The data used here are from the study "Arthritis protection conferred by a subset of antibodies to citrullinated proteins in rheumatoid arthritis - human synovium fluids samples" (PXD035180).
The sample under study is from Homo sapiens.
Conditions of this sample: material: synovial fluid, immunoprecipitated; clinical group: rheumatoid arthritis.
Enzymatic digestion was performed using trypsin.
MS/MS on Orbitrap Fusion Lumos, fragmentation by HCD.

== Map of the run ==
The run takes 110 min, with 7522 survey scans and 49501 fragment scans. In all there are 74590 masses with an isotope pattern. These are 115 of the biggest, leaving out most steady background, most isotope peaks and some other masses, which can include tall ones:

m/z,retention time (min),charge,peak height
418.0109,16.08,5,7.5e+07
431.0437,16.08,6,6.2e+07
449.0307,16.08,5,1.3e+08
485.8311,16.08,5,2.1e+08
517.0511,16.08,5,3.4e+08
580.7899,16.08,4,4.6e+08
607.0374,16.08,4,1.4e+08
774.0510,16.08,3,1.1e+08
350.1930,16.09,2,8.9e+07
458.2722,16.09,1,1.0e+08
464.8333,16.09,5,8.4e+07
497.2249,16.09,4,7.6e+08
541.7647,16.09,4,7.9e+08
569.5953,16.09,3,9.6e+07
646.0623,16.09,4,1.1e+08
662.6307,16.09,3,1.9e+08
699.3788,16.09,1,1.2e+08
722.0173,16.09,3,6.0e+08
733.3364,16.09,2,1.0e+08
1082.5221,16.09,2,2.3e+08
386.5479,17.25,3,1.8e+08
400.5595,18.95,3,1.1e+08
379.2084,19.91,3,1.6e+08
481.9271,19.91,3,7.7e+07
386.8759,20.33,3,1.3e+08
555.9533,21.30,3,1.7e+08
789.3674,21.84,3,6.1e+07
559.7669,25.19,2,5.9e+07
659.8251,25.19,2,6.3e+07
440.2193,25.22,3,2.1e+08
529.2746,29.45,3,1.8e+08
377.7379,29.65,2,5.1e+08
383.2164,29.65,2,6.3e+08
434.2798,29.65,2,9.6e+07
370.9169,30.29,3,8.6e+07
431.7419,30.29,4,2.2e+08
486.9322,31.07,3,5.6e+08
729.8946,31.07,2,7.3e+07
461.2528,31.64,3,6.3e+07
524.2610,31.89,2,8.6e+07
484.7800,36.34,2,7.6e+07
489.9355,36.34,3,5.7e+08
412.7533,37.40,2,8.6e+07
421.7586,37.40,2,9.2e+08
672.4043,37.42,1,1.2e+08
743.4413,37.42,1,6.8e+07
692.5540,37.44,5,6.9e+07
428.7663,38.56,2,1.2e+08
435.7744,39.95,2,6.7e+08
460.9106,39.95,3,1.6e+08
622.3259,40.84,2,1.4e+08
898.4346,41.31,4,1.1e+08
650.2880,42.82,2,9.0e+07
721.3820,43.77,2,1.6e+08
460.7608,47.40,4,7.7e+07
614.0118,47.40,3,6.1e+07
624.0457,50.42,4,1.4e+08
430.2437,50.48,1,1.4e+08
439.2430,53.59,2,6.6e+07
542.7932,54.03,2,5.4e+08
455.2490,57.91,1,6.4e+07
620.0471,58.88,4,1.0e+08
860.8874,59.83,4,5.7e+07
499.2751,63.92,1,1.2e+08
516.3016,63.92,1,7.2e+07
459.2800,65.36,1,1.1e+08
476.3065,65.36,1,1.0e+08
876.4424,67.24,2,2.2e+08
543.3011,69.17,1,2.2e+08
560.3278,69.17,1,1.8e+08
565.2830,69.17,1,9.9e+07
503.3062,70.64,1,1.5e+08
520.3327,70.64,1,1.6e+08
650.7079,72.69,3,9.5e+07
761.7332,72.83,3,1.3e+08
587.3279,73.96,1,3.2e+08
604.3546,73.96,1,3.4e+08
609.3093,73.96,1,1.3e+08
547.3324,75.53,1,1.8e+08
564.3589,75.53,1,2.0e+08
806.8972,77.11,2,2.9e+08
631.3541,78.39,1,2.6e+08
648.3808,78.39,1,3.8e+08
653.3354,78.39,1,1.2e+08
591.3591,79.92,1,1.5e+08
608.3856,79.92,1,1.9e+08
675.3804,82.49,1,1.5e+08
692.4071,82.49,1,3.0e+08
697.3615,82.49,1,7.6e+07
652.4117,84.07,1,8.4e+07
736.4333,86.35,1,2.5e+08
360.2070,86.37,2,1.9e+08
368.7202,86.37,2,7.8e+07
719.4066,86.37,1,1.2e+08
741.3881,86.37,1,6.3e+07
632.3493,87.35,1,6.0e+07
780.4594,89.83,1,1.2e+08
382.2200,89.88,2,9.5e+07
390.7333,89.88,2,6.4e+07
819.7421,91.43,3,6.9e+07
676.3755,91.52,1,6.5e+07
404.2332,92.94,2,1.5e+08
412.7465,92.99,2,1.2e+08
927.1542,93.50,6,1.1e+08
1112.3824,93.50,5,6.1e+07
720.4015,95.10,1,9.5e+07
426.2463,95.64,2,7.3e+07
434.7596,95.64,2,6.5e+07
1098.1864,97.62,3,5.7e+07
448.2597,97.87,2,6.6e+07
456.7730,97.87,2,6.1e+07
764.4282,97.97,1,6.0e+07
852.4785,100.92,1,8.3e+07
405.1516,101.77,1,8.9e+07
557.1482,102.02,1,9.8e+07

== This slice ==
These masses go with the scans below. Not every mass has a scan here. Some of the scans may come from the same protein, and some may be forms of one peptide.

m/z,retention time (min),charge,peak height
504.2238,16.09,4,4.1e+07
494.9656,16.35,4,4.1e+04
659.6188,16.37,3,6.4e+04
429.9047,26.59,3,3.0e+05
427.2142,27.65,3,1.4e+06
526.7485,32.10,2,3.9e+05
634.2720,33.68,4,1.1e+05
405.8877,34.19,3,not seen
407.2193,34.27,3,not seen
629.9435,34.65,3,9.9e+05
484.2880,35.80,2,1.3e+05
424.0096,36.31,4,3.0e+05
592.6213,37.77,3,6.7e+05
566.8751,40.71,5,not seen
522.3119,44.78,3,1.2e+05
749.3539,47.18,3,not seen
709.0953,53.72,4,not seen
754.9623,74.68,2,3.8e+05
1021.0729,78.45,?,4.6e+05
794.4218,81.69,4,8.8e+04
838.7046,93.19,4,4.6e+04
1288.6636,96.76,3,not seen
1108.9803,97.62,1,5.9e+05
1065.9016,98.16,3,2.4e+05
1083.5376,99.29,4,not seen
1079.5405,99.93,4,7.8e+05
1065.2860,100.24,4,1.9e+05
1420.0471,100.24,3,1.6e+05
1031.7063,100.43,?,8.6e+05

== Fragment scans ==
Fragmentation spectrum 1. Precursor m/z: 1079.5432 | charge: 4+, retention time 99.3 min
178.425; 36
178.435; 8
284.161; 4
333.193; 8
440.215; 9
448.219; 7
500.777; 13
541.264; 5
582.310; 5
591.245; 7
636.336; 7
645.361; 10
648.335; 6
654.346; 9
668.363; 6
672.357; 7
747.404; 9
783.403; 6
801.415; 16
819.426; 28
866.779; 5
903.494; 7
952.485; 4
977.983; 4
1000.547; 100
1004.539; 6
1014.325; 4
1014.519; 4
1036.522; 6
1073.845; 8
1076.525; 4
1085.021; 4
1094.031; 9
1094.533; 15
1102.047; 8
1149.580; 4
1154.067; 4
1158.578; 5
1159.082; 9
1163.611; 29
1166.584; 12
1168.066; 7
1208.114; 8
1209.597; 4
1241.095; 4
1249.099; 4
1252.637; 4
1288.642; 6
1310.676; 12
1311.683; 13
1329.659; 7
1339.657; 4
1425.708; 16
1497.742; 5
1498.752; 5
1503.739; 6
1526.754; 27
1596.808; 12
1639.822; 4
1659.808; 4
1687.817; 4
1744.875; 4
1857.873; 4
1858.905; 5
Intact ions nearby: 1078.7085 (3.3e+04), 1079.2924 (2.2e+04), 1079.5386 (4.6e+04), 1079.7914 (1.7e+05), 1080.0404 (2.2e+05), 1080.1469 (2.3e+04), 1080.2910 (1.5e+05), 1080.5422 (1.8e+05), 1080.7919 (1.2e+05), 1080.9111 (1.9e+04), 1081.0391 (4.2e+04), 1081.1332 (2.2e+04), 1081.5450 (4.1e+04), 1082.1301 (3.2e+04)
Putative peptide: SSPSVTLFPPSSEELETNKATLVC[+57.0215]TITDFYPGVVTVDWK
Assignment confidence: 0.90
Fragment matches:
y9 1000.547
y10 1163.611
b8 819.426
y13 1526.754
b8-H2O 801.415
y12 1425.708
y9++ 500.777
y11 iso1 1311.683
y11 1310.676
internal-PSVTLF 645.361
y6 747.404
b7-H2O 654.346
b5-H2O 440.215
b22++ iso1 1159.082
y2 333.193
b23++ 1208.114
b21++ 1102.047
b7 672.357
y8 903.494
b25-H2O++ 1329.659
y3 448.219
y5 648.335
b22++ 1158.578
b6-H2O 541.264
y10++ 582.310
b16 1687.817
b22-H2O++ 1149.580
a16 1659.808
internal-PSV 284.161

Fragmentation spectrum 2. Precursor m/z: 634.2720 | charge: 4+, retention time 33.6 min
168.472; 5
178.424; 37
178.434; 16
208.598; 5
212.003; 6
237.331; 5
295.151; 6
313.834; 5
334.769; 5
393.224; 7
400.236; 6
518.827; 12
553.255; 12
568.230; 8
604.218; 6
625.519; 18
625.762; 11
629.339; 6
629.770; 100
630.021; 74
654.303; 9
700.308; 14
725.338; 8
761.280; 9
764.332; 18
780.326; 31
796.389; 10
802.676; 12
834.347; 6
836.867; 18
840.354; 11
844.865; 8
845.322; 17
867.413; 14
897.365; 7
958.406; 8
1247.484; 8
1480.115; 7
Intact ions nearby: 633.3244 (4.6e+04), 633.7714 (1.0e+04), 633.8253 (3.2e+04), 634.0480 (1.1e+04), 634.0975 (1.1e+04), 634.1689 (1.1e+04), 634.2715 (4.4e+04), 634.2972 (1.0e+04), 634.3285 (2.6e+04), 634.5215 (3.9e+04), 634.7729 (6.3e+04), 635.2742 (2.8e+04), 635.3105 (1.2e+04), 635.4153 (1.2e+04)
Putative peptide: QDSC[+57.0215]RSQLC[+57.0215]EC[+57.0215]DKAAATC[+57.0215]FAR
Assignment confidence: 0.99
Protein: Phospholipase A2, membrane associated (PLA2G2A, P14555)
Fragment matches:
parent-H2O++++ 629.770
parent-NH3++++ 630.021
y13++ 780.326
y19+++ 764.332
y14++ 836.867
b7-NH3 845.322
y12++ 700.308
y8 867.413
y4 553.255
y20+++ 802.676
b12-H2O++ 761.280
y5 654.303
b10-NH3 1247.484
b9++ 568.230
b8-NH3 958.406
y6 725.338
y3 393.224

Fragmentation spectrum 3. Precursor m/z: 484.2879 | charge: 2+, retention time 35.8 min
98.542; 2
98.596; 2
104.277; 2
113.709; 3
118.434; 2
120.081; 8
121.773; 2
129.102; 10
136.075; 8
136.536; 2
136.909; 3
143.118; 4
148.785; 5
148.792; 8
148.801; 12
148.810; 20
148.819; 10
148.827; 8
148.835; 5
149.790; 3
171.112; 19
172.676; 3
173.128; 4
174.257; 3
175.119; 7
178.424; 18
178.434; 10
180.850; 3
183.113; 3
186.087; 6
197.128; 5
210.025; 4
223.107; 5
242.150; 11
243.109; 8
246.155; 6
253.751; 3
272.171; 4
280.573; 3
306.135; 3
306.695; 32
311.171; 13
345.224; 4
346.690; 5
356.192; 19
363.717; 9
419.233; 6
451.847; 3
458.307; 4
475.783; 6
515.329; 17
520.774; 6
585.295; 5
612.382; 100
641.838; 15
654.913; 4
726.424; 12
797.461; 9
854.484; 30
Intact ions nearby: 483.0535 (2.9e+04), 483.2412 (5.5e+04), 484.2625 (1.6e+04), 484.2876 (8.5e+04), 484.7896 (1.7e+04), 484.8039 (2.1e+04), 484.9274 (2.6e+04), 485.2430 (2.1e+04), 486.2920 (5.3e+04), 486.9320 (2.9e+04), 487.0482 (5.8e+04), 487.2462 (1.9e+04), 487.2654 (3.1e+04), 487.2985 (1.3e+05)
Putative peptide: LGANPGLVAR
Assignment confidence: 0.99
Protein: Lipopolysaccharide-binding protein (LBP, P18428)
Fragment matches:
y6 612.382
y6++ 306.695
y9 854.484
b4 356.192
b2 171.112
y5 515.329
y7 726.424
b3 242.150
y8 797.461
y7++ 363.717
internal-GAN 243.109
y1 175.119
internal-AN 186.087
y9-NH3++ 419.233
y2 246.155
a2 143.118
y3 345.224
y4 458.307

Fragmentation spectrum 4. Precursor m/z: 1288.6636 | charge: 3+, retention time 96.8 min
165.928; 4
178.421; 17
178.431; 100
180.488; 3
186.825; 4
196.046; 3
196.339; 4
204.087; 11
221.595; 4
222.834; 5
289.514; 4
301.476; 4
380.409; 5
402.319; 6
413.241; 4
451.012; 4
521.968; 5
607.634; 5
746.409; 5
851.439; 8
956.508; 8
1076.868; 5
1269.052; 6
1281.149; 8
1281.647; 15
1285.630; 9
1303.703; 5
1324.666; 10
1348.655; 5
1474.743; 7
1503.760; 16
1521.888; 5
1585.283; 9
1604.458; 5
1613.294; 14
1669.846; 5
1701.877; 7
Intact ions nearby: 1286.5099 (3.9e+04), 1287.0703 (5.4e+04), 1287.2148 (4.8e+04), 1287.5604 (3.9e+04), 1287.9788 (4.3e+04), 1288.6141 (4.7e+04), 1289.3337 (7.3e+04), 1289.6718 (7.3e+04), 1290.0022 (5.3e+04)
Putative peptide: LEGLLLGYGSNVSPNQYFPLPAEGKFTEAIVDAEPK
Assignment confidence: 0.60
Protein: Target of Nesh-SH3 (ABI3BP, Q7Z7G0), if the peptide is right
Fragment matches:
y23++ iso1 1281.647
y30++ 1613.294
y24++ 1324.666
y16++ 851.439
y23++ 1281.149
y18++ 956.508
y27++ 1474.743
y16 1701.877
b13 1303.703
y31++ 1669.846
b4 413.241

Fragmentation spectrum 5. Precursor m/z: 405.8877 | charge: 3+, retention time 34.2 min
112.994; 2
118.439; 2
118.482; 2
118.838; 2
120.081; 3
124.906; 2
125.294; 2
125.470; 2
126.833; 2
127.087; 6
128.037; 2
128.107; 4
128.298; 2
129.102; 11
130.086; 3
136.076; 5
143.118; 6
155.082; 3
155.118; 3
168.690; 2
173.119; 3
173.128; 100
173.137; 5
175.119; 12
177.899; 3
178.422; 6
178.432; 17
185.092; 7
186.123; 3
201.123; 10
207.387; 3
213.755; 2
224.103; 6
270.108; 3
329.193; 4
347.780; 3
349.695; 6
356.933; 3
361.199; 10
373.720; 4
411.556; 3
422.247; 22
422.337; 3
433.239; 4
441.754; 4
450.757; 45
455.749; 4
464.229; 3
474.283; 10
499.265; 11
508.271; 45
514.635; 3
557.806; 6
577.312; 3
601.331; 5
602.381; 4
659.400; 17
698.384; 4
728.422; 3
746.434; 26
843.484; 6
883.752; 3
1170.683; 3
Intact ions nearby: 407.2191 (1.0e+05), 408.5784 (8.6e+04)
Putative peptide: TVDGPSGKLWR
Assignment confidence: 0.99
Protein: Glyceraldehyde-3-phosphate dehydrogenase (GAPDH, P04406)
Fragment matches:
a2 173.128
y8++ 450.757
y9++ 508.271
y6 746.434
y7++ 422.247
y5 659.400
y1 175.119
y9-H2O++ 499.265
b2 201.123
y3 474.283
y2 361.199
internal-PS 185.092
y7 843.484
internal-GP-CO 127.087
y10++ 557.806
y4 602.381
y6++ 373.720
y8-H2O++ 441.754
internal-DGP 270.108
y6-H2O 728.422
internal-GK 186.123
internal-GP 155.082

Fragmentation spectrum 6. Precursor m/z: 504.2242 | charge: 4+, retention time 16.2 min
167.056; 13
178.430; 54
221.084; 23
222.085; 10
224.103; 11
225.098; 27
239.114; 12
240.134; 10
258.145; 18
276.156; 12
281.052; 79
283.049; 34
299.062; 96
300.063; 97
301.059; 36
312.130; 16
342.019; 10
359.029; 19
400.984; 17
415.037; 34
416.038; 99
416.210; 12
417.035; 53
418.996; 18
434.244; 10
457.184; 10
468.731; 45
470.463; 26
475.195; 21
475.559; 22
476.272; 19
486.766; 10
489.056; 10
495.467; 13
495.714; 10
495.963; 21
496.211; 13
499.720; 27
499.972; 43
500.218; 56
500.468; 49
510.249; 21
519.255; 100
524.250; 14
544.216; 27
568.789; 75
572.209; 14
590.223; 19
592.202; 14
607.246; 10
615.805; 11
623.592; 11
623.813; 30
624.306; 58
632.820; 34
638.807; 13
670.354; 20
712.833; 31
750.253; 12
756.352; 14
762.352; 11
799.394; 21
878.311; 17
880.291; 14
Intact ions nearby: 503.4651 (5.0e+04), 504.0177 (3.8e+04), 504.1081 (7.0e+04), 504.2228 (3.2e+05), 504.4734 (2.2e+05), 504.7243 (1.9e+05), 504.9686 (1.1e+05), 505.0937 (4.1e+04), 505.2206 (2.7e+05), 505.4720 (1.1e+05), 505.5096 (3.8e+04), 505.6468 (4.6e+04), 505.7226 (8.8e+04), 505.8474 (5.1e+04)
Putative peptide: HSSYS[+27.9949]C[+57.0215]QVTHEGHTVEK
Assignment confidence: 0.90
Fragment matches:
y9++ 519.255
y10++ 568.789
y11-NH3++ 624.306
parent-NH3++++ iso1 500.218
parent-NH3++++ iso2 500.468
y8++ 468.731
parent-NH3++++ 499.972
y11++ 632.820
y12++ 712.833
y11-H2O++ 623.813
b2 225.098
parent-H2O++++ 499.720
y12+++ 475.559
b4 475.195
y9-H2O++ 510.249
y7 799.394
y6 670.354
b5 590.223
y4 476.272
y2-H2O 258.145
b7 878.311
b3 312.130
b5-H2O 572.209
y2 276.156
b6 750.253
b4-H2O 457.184

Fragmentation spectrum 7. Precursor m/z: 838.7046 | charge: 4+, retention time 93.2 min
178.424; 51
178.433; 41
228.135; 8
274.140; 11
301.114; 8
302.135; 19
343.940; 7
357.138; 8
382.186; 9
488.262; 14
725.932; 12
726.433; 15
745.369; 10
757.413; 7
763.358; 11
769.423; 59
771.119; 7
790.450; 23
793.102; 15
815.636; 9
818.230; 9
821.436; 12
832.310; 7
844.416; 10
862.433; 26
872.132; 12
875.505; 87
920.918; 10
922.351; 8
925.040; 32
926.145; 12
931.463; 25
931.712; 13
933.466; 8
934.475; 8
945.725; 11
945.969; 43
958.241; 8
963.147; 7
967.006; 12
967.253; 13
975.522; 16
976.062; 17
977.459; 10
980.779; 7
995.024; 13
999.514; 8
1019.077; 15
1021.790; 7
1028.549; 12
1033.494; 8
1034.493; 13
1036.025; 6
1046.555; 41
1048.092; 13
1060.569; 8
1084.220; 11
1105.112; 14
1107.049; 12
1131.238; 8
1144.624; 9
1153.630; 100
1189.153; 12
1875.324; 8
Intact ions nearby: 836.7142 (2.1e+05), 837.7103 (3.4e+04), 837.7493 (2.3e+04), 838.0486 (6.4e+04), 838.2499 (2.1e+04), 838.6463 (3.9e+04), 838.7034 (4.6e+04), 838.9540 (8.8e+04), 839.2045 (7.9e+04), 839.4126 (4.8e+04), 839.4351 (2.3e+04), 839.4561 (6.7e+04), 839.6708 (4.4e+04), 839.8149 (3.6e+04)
Putative peptide: EGKEYGVVLAPDGSTVAVEPLLAGLEAGLQGRR
Assignment confidence: 0.90
Protein: N-acetylmuramoyl-L-alanine amidase (PGLYRP2, Q96PD5)
Fragment matches:
y23++ 1153.630
y17++ 875.505
y23+++ 769.423
b10 1046.555
y18++ 925.040
b8 862.433
y15++ 790.450
b9 975.522
y20++ 1019.077
y14++ iso1 726.433
y24+++ 793.102
y22++ 1105.112
b9++ 488.262
y14++ 725.932
b10-H2O 1028.549
y24++ 1189.153
b7 763.358
b8-H2O 844.416
y23-H2O++ 1144.624
b7++ 382.186

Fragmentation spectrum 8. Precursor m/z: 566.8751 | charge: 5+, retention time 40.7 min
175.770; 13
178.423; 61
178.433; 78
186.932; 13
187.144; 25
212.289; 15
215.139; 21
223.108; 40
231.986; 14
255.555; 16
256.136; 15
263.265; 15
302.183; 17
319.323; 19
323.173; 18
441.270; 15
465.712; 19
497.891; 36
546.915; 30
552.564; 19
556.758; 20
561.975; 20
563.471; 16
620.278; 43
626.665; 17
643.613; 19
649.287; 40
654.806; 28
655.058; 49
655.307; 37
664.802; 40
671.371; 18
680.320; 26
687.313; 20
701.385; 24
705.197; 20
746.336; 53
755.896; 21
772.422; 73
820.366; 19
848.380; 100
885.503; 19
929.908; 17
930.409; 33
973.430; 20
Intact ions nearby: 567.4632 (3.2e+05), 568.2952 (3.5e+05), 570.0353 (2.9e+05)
Putative peptide: LTTGKEAALSYGFYGC[+57.0215]HC[+57.0215]GVGGRGSPK
Assignment confidence: 0.90
Protein: Phospholipase A2, membrane associated (PLA2G2A, P14555)
Fragment matches:
y16++ 848.380
b8 772.422
y14++ 746.336
y17+++ 620.278
y13++ 664.802
y18+++ 649.287
y14+++ 497.891
y17++ iso1 930.409
y15+++ 546.915
a2 187.144
b7 701.385
b2 215.139
y18++ 973.430
b9 885.503
y17++ 929.908
parent-NH3^5 563.471

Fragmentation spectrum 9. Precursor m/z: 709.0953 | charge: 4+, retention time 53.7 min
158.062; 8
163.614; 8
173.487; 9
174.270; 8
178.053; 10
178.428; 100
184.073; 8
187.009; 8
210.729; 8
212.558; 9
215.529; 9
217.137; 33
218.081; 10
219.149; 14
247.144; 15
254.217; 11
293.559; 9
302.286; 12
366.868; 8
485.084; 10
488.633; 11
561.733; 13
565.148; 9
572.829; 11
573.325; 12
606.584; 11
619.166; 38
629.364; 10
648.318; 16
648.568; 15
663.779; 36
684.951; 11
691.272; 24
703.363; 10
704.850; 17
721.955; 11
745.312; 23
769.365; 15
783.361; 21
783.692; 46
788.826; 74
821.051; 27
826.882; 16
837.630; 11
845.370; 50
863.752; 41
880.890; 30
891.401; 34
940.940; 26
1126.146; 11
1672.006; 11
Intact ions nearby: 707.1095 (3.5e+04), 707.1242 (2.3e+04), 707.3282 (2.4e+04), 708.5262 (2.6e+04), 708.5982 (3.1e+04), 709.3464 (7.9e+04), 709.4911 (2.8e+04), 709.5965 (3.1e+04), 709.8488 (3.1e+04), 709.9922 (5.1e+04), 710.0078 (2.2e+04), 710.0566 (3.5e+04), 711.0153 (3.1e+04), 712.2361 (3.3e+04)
Putative peptide: MIKLTTGKEAALSYGFYGC[+57.0215]HC[+57.0215]GVGGR
Assignment confidence: 0.90
Protein: Phospholipase A2, membrane associated (PLA2G2A, P14555)
Fragment matches:
y14++ 788.826
y15++ 845.370
y22+++ iso1 783.692
y24+++ 863.752
y12++ 663.779
a2 217.137
y16++ 880.890
y23+++ 821.051
y13++ 745.312
y22+++ 783.361
y10++ 561.733
b11++ 572.829
b12++ 629.364

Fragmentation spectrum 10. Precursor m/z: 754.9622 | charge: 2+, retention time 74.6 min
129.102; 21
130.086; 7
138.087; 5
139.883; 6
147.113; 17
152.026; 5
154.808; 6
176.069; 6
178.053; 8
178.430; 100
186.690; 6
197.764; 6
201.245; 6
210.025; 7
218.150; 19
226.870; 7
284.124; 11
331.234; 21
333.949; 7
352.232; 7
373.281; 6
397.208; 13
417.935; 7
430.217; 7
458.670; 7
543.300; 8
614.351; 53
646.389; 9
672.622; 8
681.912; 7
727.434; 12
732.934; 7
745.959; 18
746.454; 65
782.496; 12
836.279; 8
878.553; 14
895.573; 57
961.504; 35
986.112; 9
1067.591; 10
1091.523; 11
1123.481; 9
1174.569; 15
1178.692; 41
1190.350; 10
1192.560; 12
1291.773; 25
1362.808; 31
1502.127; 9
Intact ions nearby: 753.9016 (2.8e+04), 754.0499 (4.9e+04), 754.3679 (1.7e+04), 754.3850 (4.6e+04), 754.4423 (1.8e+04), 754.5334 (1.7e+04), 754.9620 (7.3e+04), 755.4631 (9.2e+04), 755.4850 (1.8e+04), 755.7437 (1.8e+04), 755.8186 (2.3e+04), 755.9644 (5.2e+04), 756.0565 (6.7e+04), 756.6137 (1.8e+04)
Putative peptide: QTAVRLLLPGELAK
Assignment confidence: 0.90
Protein: Histone H2B type 1-D (H2BC5, P58876) (or a close relative)
Fragment matches:
parent-NH3++ 746.454
b8 895.573
y6 614.351
b11 1178.692
b13 1362.808
b12 1291.773
y3 331.234
y1-H2O 129.102
y2 218.150
parent-H2O++ 745.959
y1 147.113
b8-NH3 878.553
internal-LPGE 397.208
y7 727.434
b7 782.496
b3-NH3 284.124
b12++ 646.389
b13++ 681.912
y1-NH3 130.086

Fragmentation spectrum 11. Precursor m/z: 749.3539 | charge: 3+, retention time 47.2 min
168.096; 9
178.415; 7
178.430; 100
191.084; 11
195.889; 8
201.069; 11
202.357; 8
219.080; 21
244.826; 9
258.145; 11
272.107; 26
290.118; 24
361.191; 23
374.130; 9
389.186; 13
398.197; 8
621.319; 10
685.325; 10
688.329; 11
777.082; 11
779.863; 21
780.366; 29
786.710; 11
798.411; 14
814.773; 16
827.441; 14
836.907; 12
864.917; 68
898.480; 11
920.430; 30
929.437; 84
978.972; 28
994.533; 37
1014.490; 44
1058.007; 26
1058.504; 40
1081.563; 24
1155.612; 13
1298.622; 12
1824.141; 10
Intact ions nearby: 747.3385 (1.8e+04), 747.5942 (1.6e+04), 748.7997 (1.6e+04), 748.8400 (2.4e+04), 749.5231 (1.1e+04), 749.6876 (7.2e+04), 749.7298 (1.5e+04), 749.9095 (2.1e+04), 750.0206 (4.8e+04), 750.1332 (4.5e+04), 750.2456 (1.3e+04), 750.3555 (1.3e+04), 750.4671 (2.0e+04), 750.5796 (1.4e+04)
Putative peptide: MSAVEGIC[+57.0215]TSESPVIDHQGTK
Assignment confidence: 0.99
Protein: Complement C5 (C5, P01031)
Fragment matches:
y17++ 929.437
y16++ 864.917
y19++ 1014.490
y20++ iso1 1058.504
y9 994.533
y17-H2O++ 920.430
y14++ iso1 780.366
y18++ 978.972
y20++ 1058.007
b3-H2O 272.107
b3 290.118
y10 1081.563
a4 361.191
y14++ 779.863
b2 219.080
y7 798.411
b4 389.186
internal-SAV 258.145
b7 688.329
a2 191.084
b2-H2O 201.069
y6 685.325

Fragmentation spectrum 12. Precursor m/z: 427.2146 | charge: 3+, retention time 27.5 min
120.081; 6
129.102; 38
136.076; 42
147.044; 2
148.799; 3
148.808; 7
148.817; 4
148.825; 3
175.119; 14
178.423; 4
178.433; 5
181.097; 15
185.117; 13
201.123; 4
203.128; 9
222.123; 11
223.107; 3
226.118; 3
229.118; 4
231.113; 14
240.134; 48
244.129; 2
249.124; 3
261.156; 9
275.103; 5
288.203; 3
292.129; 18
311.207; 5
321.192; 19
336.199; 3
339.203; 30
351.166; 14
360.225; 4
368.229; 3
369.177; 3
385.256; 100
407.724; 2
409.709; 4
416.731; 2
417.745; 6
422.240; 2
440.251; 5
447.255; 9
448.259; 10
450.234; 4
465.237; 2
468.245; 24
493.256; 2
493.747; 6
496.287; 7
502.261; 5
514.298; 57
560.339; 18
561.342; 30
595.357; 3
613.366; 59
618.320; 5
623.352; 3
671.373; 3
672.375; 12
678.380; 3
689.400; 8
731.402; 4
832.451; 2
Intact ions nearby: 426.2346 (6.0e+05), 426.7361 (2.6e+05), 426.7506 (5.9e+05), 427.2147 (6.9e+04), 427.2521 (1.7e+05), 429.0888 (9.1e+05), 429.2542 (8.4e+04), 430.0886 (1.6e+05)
Putative peptide: EFGNTLEDKAR
Assignment confidence: 0.90
Protein: Apolipoprotein C-I (APOC1, P02654)
Fragment matches:
y1 175.119
y9-NH3++ 493.747
Imm-F 120.081
y9++ 502.261
y5 618.320
y6 731.402
a2 249.124
y7 832.451
y9-H2O++ 493.256
y7++ 416.731
y8-NH3++ 465.237
y7-H2O++ 407.724

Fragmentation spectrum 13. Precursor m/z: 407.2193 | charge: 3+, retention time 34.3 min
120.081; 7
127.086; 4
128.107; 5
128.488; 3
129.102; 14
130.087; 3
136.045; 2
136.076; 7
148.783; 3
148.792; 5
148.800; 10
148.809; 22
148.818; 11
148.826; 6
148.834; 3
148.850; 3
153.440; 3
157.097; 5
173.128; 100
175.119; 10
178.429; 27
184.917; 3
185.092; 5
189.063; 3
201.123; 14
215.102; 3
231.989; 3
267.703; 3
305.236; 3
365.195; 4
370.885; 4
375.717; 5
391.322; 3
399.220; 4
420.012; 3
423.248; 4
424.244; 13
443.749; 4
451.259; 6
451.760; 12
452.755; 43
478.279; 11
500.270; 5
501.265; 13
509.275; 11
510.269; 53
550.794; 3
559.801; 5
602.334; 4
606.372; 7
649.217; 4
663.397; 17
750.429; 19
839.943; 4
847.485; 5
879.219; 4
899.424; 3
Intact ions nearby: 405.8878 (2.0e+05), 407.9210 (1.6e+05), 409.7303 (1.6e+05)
Against scan 5, the neutral mass is about 3.99 Da heavier. Recurring here: scan 5's b2 and y1. Moved by the same mass: that scan's y2 to 365.195, y3 to 478.279, y4 to 606.372, y5 to 663.397, y6 to 750.429.
Putative peptide: TVDGPSGKLW[+3.9949]R
Assignment confidence: 0.90
Protein: Glyceraldehyde-3-phosphate dehydrogenase (GAPDH, P04406)
Fragment matches:
a2 173.128
y9++ 510.269
y8++ 452.755
y6 750.429
y5 663.397
b2 201.123
y9-H2O++ 501.265
y7++ 424.244
y3 478.279
y1 175.119
y4 606.372
y6++ 375.717
y7 847.485
internal-PS-CO 157.097
y10++ 559.801
internal-PS 185.092
y2 365.195
y8-H2O++ 443.749
y10-H2O++ 550.794
internal-VD 215.102

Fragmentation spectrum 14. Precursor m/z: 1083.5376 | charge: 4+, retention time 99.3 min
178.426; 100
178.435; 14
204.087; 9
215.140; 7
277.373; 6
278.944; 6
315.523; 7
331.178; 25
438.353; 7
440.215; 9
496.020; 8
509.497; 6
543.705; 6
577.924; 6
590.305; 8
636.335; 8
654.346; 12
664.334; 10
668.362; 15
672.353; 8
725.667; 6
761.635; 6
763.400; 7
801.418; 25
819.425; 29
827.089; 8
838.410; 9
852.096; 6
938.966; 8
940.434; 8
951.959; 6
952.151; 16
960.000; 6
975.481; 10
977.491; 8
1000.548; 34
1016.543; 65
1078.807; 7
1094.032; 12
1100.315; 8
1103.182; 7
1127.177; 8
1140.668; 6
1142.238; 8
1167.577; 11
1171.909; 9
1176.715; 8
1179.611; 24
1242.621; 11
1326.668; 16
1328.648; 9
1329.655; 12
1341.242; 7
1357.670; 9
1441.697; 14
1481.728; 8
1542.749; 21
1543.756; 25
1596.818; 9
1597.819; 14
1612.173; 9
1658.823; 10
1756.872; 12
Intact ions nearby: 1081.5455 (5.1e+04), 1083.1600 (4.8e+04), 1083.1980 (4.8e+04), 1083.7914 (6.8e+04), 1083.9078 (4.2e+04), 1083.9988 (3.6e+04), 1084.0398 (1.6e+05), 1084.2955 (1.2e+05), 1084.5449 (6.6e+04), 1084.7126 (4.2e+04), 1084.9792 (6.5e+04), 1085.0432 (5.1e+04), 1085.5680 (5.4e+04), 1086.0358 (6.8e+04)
Putative peptide: SSPSVTLFPPSSEELETNKATLVC[+57.0215]TITDFYPGVVTVDW[+15.9949]K
Assignment confidence: 0.40
Fragment matches:
y9 1016.543
b8 819.425
b8-H2O 801.418
y13 iso1 1543.756
y2-H2O 331.178
y10 1179.611
y13 1542.749
y11 1326.668
y12 1441.697
b7-H2O 654.346
y15 1756.872
b25-H2O++ 1329.655
y5 664.334
b5-H2O 440.215
b7 672.353
y10++ 590.305
y6 763.400

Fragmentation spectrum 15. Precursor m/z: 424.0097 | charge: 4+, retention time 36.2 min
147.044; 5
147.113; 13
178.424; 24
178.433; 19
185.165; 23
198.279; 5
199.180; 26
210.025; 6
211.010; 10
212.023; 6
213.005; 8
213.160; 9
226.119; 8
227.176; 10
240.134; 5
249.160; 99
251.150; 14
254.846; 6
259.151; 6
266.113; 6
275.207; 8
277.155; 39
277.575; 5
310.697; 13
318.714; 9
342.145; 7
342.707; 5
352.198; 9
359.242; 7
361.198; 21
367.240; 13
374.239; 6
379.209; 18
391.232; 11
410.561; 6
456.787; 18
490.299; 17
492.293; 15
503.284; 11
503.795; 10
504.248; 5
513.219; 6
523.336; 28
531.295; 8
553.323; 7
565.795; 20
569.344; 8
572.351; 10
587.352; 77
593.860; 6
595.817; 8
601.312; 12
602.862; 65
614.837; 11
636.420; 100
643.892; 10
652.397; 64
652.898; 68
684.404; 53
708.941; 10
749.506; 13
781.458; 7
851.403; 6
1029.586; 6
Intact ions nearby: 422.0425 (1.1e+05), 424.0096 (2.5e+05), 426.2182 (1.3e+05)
Putative peptide: YLIVVRPAPPPSQKK
Assignment confidence: 0.99
Protein: Target of Nesh-SH3 (ABI3BP, Q7Z7G0)
Fragment matches:
a2 249.160
y5 587.352
y12++ iso1 652.898
y11++ 602.862
y12++ 652.397
y6 684.404
b2 277.155
internal-LI-CO 199.180
internal-IV-CO 185.165
b8++ 456.787
y4 490.299
y1 147.113
y7++ 391.232
y13++ 708.941
internal-LI 227.176
internal-IV 213.160
y2 275.207
y5-H2O 569.344
y10++ 553.323
y7 781.458
y6++ 342.707

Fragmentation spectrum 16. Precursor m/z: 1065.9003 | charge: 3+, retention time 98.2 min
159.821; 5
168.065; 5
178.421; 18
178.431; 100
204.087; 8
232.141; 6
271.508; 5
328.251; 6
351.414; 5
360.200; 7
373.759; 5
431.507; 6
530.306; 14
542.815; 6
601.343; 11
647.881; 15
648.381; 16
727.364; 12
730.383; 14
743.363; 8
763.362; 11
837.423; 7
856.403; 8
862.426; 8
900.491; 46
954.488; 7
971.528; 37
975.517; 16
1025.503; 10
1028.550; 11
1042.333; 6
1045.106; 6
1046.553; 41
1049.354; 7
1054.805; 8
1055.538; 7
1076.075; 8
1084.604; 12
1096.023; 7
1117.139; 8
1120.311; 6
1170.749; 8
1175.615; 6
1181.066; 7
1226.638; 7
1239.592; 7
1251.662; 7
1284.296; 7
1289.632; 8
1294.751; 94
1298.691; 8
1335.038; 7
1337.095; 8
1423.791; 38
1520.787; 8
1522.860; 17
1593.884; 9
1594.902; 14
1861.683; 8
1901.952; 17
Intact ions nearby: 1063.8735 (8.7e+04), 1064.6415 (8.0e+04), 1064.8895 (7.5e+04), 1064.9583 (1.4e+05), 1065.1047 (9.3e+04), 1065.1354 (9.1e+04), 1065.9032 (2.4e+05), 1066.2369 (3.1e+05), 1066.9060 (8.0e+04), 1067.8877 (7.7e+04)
Compared with scan 7, the neutral mass is about 156.11 Da lighter. Shared peaks include that scan's b7, b8, b9 and b10. Shifted by that mass, divided by the ion's charge: that scan's y14++ to 647.881 (y13++ here).
Putative peptide: EGKEYGVVLAPDGSTVAVEPLLAGLEAGLQGR
Assignment confidence: 0.99
Protein: N-acetylmuramoyl-L-alanine amidase (PGLYRP2, Q96PD5)
Fragment matches:
y13 1294.751
y9 900.491
b10 1046.553
y14 1423.791
y10 971.528
b19 1901.952
y15 1522.860
b9 975.517
y13++ iso1 648.381
y13++ 647.881
y7 730.383
y5 530.306
y11 1084.604
y6 601.343
b10-H2O 1028.550
b7 763.362
b15-H2O++ 743.363
b8 862.426
b17++ 837.423
y3 360.200
y11++ 542.815
y2 232.141

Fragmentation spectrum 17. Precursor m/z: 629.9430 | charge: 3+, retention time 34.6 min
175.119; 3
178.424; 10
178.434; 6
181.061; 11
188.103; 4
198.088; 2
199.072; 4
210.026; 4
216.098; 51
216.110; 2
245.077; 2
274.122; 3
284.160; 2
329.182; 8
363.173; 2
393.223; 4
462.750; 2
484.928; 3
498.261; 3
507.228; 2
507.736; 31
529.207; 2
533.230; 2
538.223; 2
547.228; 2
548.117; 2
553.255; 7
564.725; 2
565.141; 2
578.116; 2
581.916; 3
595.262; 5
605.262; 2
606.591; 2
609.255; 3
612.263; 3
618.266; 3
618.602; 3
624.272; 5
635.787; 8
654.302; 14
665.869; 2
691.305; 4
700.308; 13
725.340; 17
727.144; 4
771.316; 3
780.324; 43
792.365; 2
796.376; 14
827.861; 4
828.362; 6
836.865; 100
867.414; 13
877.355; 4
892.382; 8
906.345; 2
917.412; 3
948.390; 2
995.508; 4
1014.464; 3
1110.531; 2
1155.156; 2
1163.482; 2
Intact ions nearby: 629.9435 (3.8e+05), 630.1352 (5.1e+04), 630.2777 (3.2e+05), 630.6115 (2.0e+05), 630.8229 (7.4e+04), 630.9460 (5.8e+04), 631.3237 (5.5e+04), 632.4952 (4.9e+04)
Relative to scan 2, this peptide measures about 646.25 Da lighter. Shared peaks include scan 2's y3, y4, y5, y6, y8, y12++, y13++ and y14++.
Putative peptide: SQLC[+57.0215]EC[+57.0215]DKAAATC[+57.0215]FAR
Assignment confidence: 0.99
Protein: Phospholipase A2, membrane associated (PLA2G2A, P14555)
Fragment matches:
y14++ 836.865
b2 216.098
y13++ 780.324
y6 725.340
y5 654.302
y7 796.376
y12++ 700.308
y8 867.414
y11++ 635.787
b3 329.182
y15-NH3++ 892.382
y4 553.255
y14-H2O++ iso1 828.362
parent-NH3+++ 624.272
y14-H2O++ 827.861
y12-H2O++ 691.305
b2-NH3 199.072
a2 188.103
y3 393.223
y9 995.508
y1 175.119
y13-H2O++ 771.316
b11-NH3++ 609.255
internal-LC[+57.0215] 274.122
y9++ 498.261
b10 1163.482
y6++ 363.173
b2-H2O 198.088
y10 1110.531
internal-C[+57.0215]EC[+57.0215]D 565.141

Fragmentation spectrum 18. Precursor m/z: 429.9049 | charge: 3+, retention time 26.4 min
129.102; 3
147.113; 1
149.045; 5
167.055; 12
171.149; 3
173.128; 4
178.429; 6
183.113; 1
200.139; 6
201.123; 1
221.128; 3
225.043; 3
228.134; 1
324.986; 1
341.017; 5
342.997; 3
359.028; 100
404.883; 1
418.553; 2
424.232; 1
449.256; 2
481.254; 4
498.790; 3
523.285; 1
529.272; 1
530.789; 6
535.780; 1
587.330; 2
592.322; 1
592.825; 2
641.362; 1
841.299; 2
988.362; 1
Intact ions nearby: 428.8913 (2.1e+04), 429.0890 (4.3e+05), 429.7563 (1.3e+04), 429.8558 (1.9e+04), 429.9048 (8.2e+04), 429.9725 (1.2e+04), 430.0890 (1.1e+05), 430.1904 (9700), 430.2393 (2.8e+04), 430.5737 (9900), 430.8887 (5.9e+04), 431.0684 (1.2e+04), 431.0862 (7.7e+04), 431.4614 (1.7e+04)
Putative peptide: NLVNFHRM[+15.9949]IK
Assignment confidence: 0.85
Protein: Phospholipase A2, membrane associated (PLA2G2A, P14555)
Fragment matches:
a2 200.139
y8++ 530.789
y7++ 481.254
y1-H2O 129.102
y8-CH4SO++ 498.790
y9++ 587.330
y7-CH4SO++ 449.256
y1 147.113
b2 228.134
y6++ 424.232

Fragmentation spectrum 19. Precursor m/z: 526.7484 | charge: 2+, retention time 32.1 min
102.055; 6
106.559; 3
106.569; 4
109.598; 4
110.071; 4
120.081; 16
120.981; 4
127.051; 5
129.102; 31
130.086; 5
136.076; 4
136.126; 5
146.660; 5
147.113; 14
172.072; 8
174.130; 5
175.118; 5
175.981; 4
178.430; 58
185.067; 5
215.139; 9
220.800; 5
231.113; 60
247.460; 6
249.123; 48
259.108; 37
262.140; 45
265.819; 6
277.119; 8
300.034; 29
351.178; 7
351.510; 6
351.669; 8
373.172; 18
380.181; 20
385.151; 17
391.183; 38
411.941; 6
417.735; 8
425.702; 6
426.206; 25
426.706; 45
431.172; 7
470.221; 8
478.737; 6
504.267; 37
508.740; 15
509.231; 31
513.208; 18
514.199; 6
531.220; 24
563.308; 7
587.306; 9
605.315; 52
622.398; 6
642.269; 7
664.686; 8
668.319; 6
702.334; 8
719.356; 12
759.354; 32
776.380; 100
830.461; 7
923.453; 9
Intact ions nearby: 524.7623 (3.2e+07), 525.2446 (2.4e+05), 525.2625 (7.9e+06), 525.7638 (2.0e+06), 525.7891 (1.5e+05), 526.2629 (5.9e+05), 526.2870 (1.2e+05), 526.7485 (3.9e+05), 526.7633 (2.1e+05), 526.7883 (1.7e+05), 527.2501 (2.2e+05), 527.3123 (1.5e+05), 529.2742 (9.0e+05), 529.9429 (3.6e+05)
Against scan 12, the neutral mass is about 227.14 Da lighter. Shifted by that mass: scan 12's y5 to 391.183 (y3 here), y6 to 504.267 (y4 here), y7 to 605.315 (y5 here).
Putative peptide: EFGNTLEDK
Assignment confidence: 0.99
Protein: Apolipoprotein C-I (APOC1, P02654)
Fragment matches:
y7 776.380
y5 605.315
a2 249.123
y2 262.140
y3 391.183
y4 504.267
b2-H2O 259.108
y7-NH3 759.354
y1-H2O 129.102
b5-H2O 531.220
y7-NH3++ 380.181
y3-H2O 373.172
Imm-F 120.081
y1 147.113
y6 719.356
y8 923.453
y5-H2O 587.306
internal-TL 215.139
b2 277.119
y6-NH3++ 351.669
y6-NH3 702.334
internal-GN 172.072
y6-H2O++ 351.178
a1 102.055
y1-NH3 130.086

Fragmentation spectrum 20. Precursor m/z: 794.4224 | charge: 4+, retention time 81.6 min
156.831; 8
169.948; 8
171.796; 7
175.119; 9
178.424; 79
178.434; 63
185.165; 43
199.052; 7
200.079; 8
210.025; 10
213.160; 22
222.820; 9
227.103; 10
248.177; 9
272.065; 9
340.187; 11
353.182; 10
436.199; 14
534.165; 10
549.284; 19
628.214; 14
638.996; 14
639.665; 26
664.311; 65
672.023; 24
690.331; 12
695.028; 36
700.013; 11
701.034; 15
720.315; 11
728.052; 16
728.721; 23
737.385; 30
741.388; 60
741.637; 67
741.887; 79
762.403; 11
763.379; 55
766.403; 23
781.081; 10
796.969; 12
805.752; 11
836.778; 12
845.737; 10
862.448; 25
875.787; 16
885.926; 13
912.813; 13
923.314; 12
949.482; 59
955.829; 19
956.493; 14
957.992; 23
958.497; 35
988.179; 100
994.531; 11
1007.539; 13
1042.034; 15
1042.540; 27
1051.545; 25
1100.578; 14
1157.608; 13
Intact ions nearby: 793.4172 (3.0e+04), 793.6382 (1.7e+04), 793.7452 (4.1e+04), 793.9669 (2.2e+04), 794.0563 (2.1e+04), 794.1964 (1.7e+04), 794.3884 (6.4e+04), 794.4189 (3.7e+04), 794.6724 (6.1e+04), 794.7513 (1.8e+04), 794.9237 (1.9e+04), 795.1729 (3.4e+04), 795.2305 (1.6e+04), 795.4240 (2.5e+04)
Putative peptide: VIPELN[+0.9840]GKLTGM[+15.9949]AFRVPTANVSVVDLTC[+57.0215]R
Assignment confidence: 0.55
Runners-up: VIPELNGKLTGM[+15.9949]AFR[+0.9840]VPTANVSVVDLTC[+57.0215]R, 0.20; VIPELNGKLTGM[+15.9949]AFRVPTAN[+0.9840]VSVVDLTC[+57.0215]R, 0.10
The fragments leave the site open.
Protein: Glyceraldehyde-3-phosphate dehydrogenase (GAPDH, P04406)
Fragment matches for the leading candidate:
y27+++ 988.179
y27++++ iso2 741.887
y27++++ iso1 741.637
y5 664.311
y27++++ 741.388
y8 949.482
y6 763.379
a2 185.165
y7 862.448
b2 213.160
y26+++ 955.829
y4 549.284
y3 436.199
y25+++ 912.813
y23+++ 836.778
internal-IPE 340.187
y1 175.119

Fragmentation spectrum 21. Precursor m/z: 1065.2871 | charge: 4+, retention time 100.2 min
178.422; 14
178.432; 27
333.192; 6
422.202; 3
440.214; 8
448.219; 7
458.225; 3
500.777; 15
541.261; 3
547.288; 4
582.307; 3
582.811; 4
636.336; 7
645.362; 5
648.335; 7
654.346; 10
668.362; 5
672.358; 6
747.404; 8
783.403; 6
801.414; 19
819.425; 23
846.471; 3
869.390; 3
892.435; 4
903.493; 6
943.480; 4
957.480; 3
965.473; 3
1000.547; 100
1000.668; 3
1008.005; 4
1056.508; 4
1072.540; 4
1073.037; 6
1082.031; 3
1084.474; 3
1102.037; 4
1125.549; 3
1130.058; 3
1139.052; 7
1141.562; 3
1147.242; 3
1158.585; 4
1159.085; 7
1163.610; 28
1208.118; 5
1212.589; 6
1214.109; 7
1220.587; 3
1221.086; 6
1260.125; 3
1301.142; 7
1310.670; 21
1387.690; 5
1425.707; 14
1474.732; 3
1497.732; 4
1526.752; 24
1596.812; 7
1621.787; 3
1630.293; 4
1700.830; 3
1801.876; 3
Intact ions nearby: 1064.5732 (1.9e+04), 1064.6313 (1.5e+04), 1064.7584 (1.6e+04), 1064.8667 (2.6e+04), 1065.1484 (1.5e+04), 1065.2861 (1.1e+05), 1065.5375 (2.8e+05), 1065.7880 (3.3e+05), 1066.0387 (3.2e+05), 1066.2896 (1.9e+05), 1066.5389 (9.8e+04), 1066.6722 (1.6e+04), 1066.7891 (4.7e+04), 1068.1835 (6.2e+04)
Relative to scan 1, this peptide measures about 57.02 Da lighter. Shared peaks include scan 1's y8, y9, y9++, y10, y10++, y11, y12 and y13.
Putative peptide: SSPSVTLFPPSSEELETNKATLVCTITDFYPGVVTVDWK
Assignment confidence: 0.90
Fragment matches:
y9 1000.547
y10 1163.610
y13 1526.752
b8 819.425
y11 1310.670
b8-H2O 801.414
y9++ 500.777
y12 1425.707
b7-H2O 654.346
y6 747.404
b5-H2O 440.214
y3 448.219
b22++ iso1 1159.085
y5 648.335
b25-H2O++ 1301.142
b7 672.358
y8 903.493
y2 333.192
b23++ 1208.118
internal-PSVTLF 645.362
b22++ 1158.585
y4 547.288
b21++ 1102.037
b28++ 1474.732
b6-H2O 541.261
y7 846.471
b5 458.225
y10++ 582.307
y31+++ 1147.242

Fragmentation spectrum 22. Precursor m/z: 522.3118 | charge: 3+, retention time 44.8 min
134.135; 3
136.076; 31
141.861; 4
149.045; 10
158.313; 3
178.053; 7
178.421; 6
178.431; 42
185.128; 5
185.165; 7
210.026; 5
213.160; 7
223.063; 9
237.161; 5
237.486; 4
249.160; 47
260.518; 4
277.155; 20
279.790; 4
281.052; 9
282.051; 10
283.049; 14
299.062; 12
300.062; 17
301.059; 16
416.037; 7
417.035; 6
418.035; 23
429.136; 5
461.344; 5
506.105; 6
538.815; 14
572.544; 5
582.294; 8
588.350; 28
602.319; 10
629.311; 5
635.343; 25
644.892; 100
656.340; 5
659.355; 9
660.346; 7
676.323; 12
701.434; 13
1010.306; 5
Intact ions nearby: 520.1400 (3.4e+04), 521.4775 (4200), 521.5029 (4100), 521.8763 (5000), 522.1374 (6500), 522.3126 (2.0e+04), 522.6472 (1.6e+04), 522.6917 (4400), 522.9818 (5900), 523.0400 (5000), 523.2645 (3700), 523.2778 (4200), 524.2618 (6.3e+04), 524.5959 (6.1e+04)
Compared with scan 15, this peptide measures about 128.10 Da lighter. The peaks in common include that scan's b2. Shifted by that mass, divided by the ion's charge: scan 15's y11++ to 538.815 (y10++ here), y12++ to 588.350 (y11++ here), y13++ to 644.892 (y12++ here).
Putative peptide: YLIVVRPAPPPSQK
Assignment confidence: 0.90
Protein: Target of Nesh-SH3 (ABI3BP, Q7Z7G0)
Fragment matches:
y12++ 644.892
a2 249.160
Imm-Y 136.076
y11++ 588.350
b2 277.155
y10++ 538.815
y13++ 701.434
internal-IV-CO 185.165
internal-IV 213.160

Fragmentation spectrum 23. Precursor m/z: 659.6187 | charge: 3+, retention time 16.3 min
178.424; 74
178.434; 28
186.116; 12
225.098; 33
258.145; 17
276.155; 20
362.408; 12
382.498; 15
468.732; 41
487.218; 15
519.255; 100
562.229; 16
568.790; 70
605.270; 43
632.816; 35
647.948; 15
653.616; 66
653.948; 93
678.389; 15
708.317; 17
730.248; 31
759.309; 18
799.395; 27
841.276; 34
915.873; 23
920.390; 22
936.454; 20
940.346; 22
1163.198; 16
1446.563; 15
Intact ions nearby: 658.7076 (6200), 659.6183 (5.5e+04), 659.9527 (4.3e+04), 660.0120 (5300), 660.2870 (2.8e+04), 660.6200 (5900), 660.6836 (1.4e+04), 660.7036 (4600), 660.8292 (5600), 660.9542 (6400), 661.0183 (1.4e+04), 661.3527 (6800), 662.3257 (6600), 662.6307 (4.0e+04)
Against scan 6, this peptide measures about 37.03 Da lighter. Recurring here: scan 6's b2, y2, y7, y8++, y9++, y10++ and y11++. Shifted by that mass: scan 6's b7 to 841.276.
Putative peptide: HSSYSC[+47.9847]QVTHEGHTVEK
Assignment confidence: 0.90
Fragment matches:
y9++ 519.255
parent-NH3+++ 653.948
y10++ 568.790
parent-H2O+++ 653.616
y8++ 468.732
y11++ 632.816
b7 841.276
b2 225.098
y7 799.395
b16++ 915.873
y16++ 920.390
b8 940.346
y2 276.155
y8 936.454
y12++ 708.317
y2-H2O 258.145
b5 562.229

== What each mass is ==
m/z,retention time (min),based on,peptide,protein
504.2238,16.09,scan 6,HSSYS[+27.9949]C[+57.0215]QVTHEGHTVEK,-
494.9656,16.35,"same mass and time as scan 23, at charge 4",HSSYSC[+47.9847]QVTHEGHTVEK,-
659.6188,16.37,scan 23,HSSYSC[+47.9847]QVTHEGHTVEK,-
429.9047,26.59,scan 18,NLVNFHRM[+15.9949]IK,PLA2G2A
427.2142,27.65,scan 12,EFGNTLEDKAR,APOC1
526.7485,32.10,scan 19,EFGNTLEDK,APOC1
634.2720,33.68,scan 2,QDSC[+57.0215]RSQLC[+57.0215]EC[+57.0215]DKAAATC[+57.0215]FAR,PLA2G2A
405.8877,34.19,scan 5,TVDGPSGKLWR,GAPDH
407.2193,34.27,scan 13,TVDGPSGKLW[+3.9949]R,GAPDH
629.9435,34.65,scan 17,SQLC[+57.0215]EC[+57.0215]DKAAATC[+57.0215]FAR,PLA2G2A
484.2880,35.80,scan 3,LGANPGLVAR,LBP
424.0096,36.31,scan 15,YLIVVRPAPPPSQKK,ABI3BP
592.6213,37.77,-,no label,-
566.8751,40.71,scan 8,LTTGKEAALSYGFYGC[+57.0215]HC[+57.0215]GVGGRGSPK,PLA2G2A
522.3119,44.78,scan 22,YLIVVRPAPPPSQK,ABI3BP
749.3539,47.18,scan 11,MSAVEGIC[+57.0215]TSESPVIDHQGTK,C5
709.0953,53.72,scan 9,MIKLTTGKEAALSYGFYGC[+57.0215]HC[+57.0215]GVGGR,PLA2G2A
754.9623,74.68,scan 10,QTAVRLLLPGELAK,H2BC5 (or a close relative)
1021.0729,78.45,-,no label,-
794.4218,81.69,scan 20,VIPELN[+0.9840]GKLTGM[+15.9949]AFRVPTANVSVVDLTC[+57.0215]R (site uncertain),GAPDH
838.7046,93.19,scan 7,EGKEYGVVLAPDGSTVAVEPLLAGLEAGLQGRR,PGLYRP2
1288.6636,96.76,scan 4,LEGLLLGYGSNVSPNQYFPLPAEGKFTEAIVDAEPK (uncertain),"ABI3BP, if the peptide is right"
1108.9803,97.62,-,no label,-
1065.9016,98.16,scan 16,EGKEYGVVLAPDGSTVAVEPLLAGLEAGLQGR,PGLYRP2
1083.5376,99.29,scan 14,SSPSVTLFPPSSEELETNKATLVC[+57.0215]TITDFYPGVVTVDW[+15.9949]K (only a guess),-
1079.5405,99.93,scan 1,SSPSVTLFPPSSEELETNKATLVC[+57.0215]TITDFYPGVVTVDWK,-
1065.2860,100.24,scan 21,SSPSVTLFPPSSEELETNKATLVCTITDFYPGVVTVDWK,-
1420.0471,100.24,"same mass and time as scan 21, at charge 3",SSPSVTLFPPSSEELETNKATLVCTITDFYPGVVTVDWK,-
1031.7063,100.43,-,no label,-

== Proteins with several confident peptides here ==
- Scans 2, 8, 9, 17 and 18: 5 peptides of Phospholipase A2, membrane associated (PLA2G2A, P14555). These scans cover residues 21-57 and 100-120 of its 144 residues.
- Scans 5, 13 and 20: 2 peptides of Glyceraldehyde-3-phosphate dehydrogenase (GAPDH, P04406). These scans cover residues 187-197 and 220-248 of its 335 residues.
- Scans 7 and 16: 2 peptides of N-acetylmuramoyl-L-alanine amidase (PGLYRP2, Q96PD5). These scans cover residues 104-136 of its 576 residues.
- Scans 12 and 19: 2 peptides of Apolipoprotein C-I (APOC1, P02654). These scans cover residues 39-49 of its 83 residues.
- Scans 15 and 22: 2 peptides of Target of Nesh-SH3 (ABI3BP, Q7Z7G0). These scans cover residues 92-106 of its 1068 residues. Scan 4 may belong here too.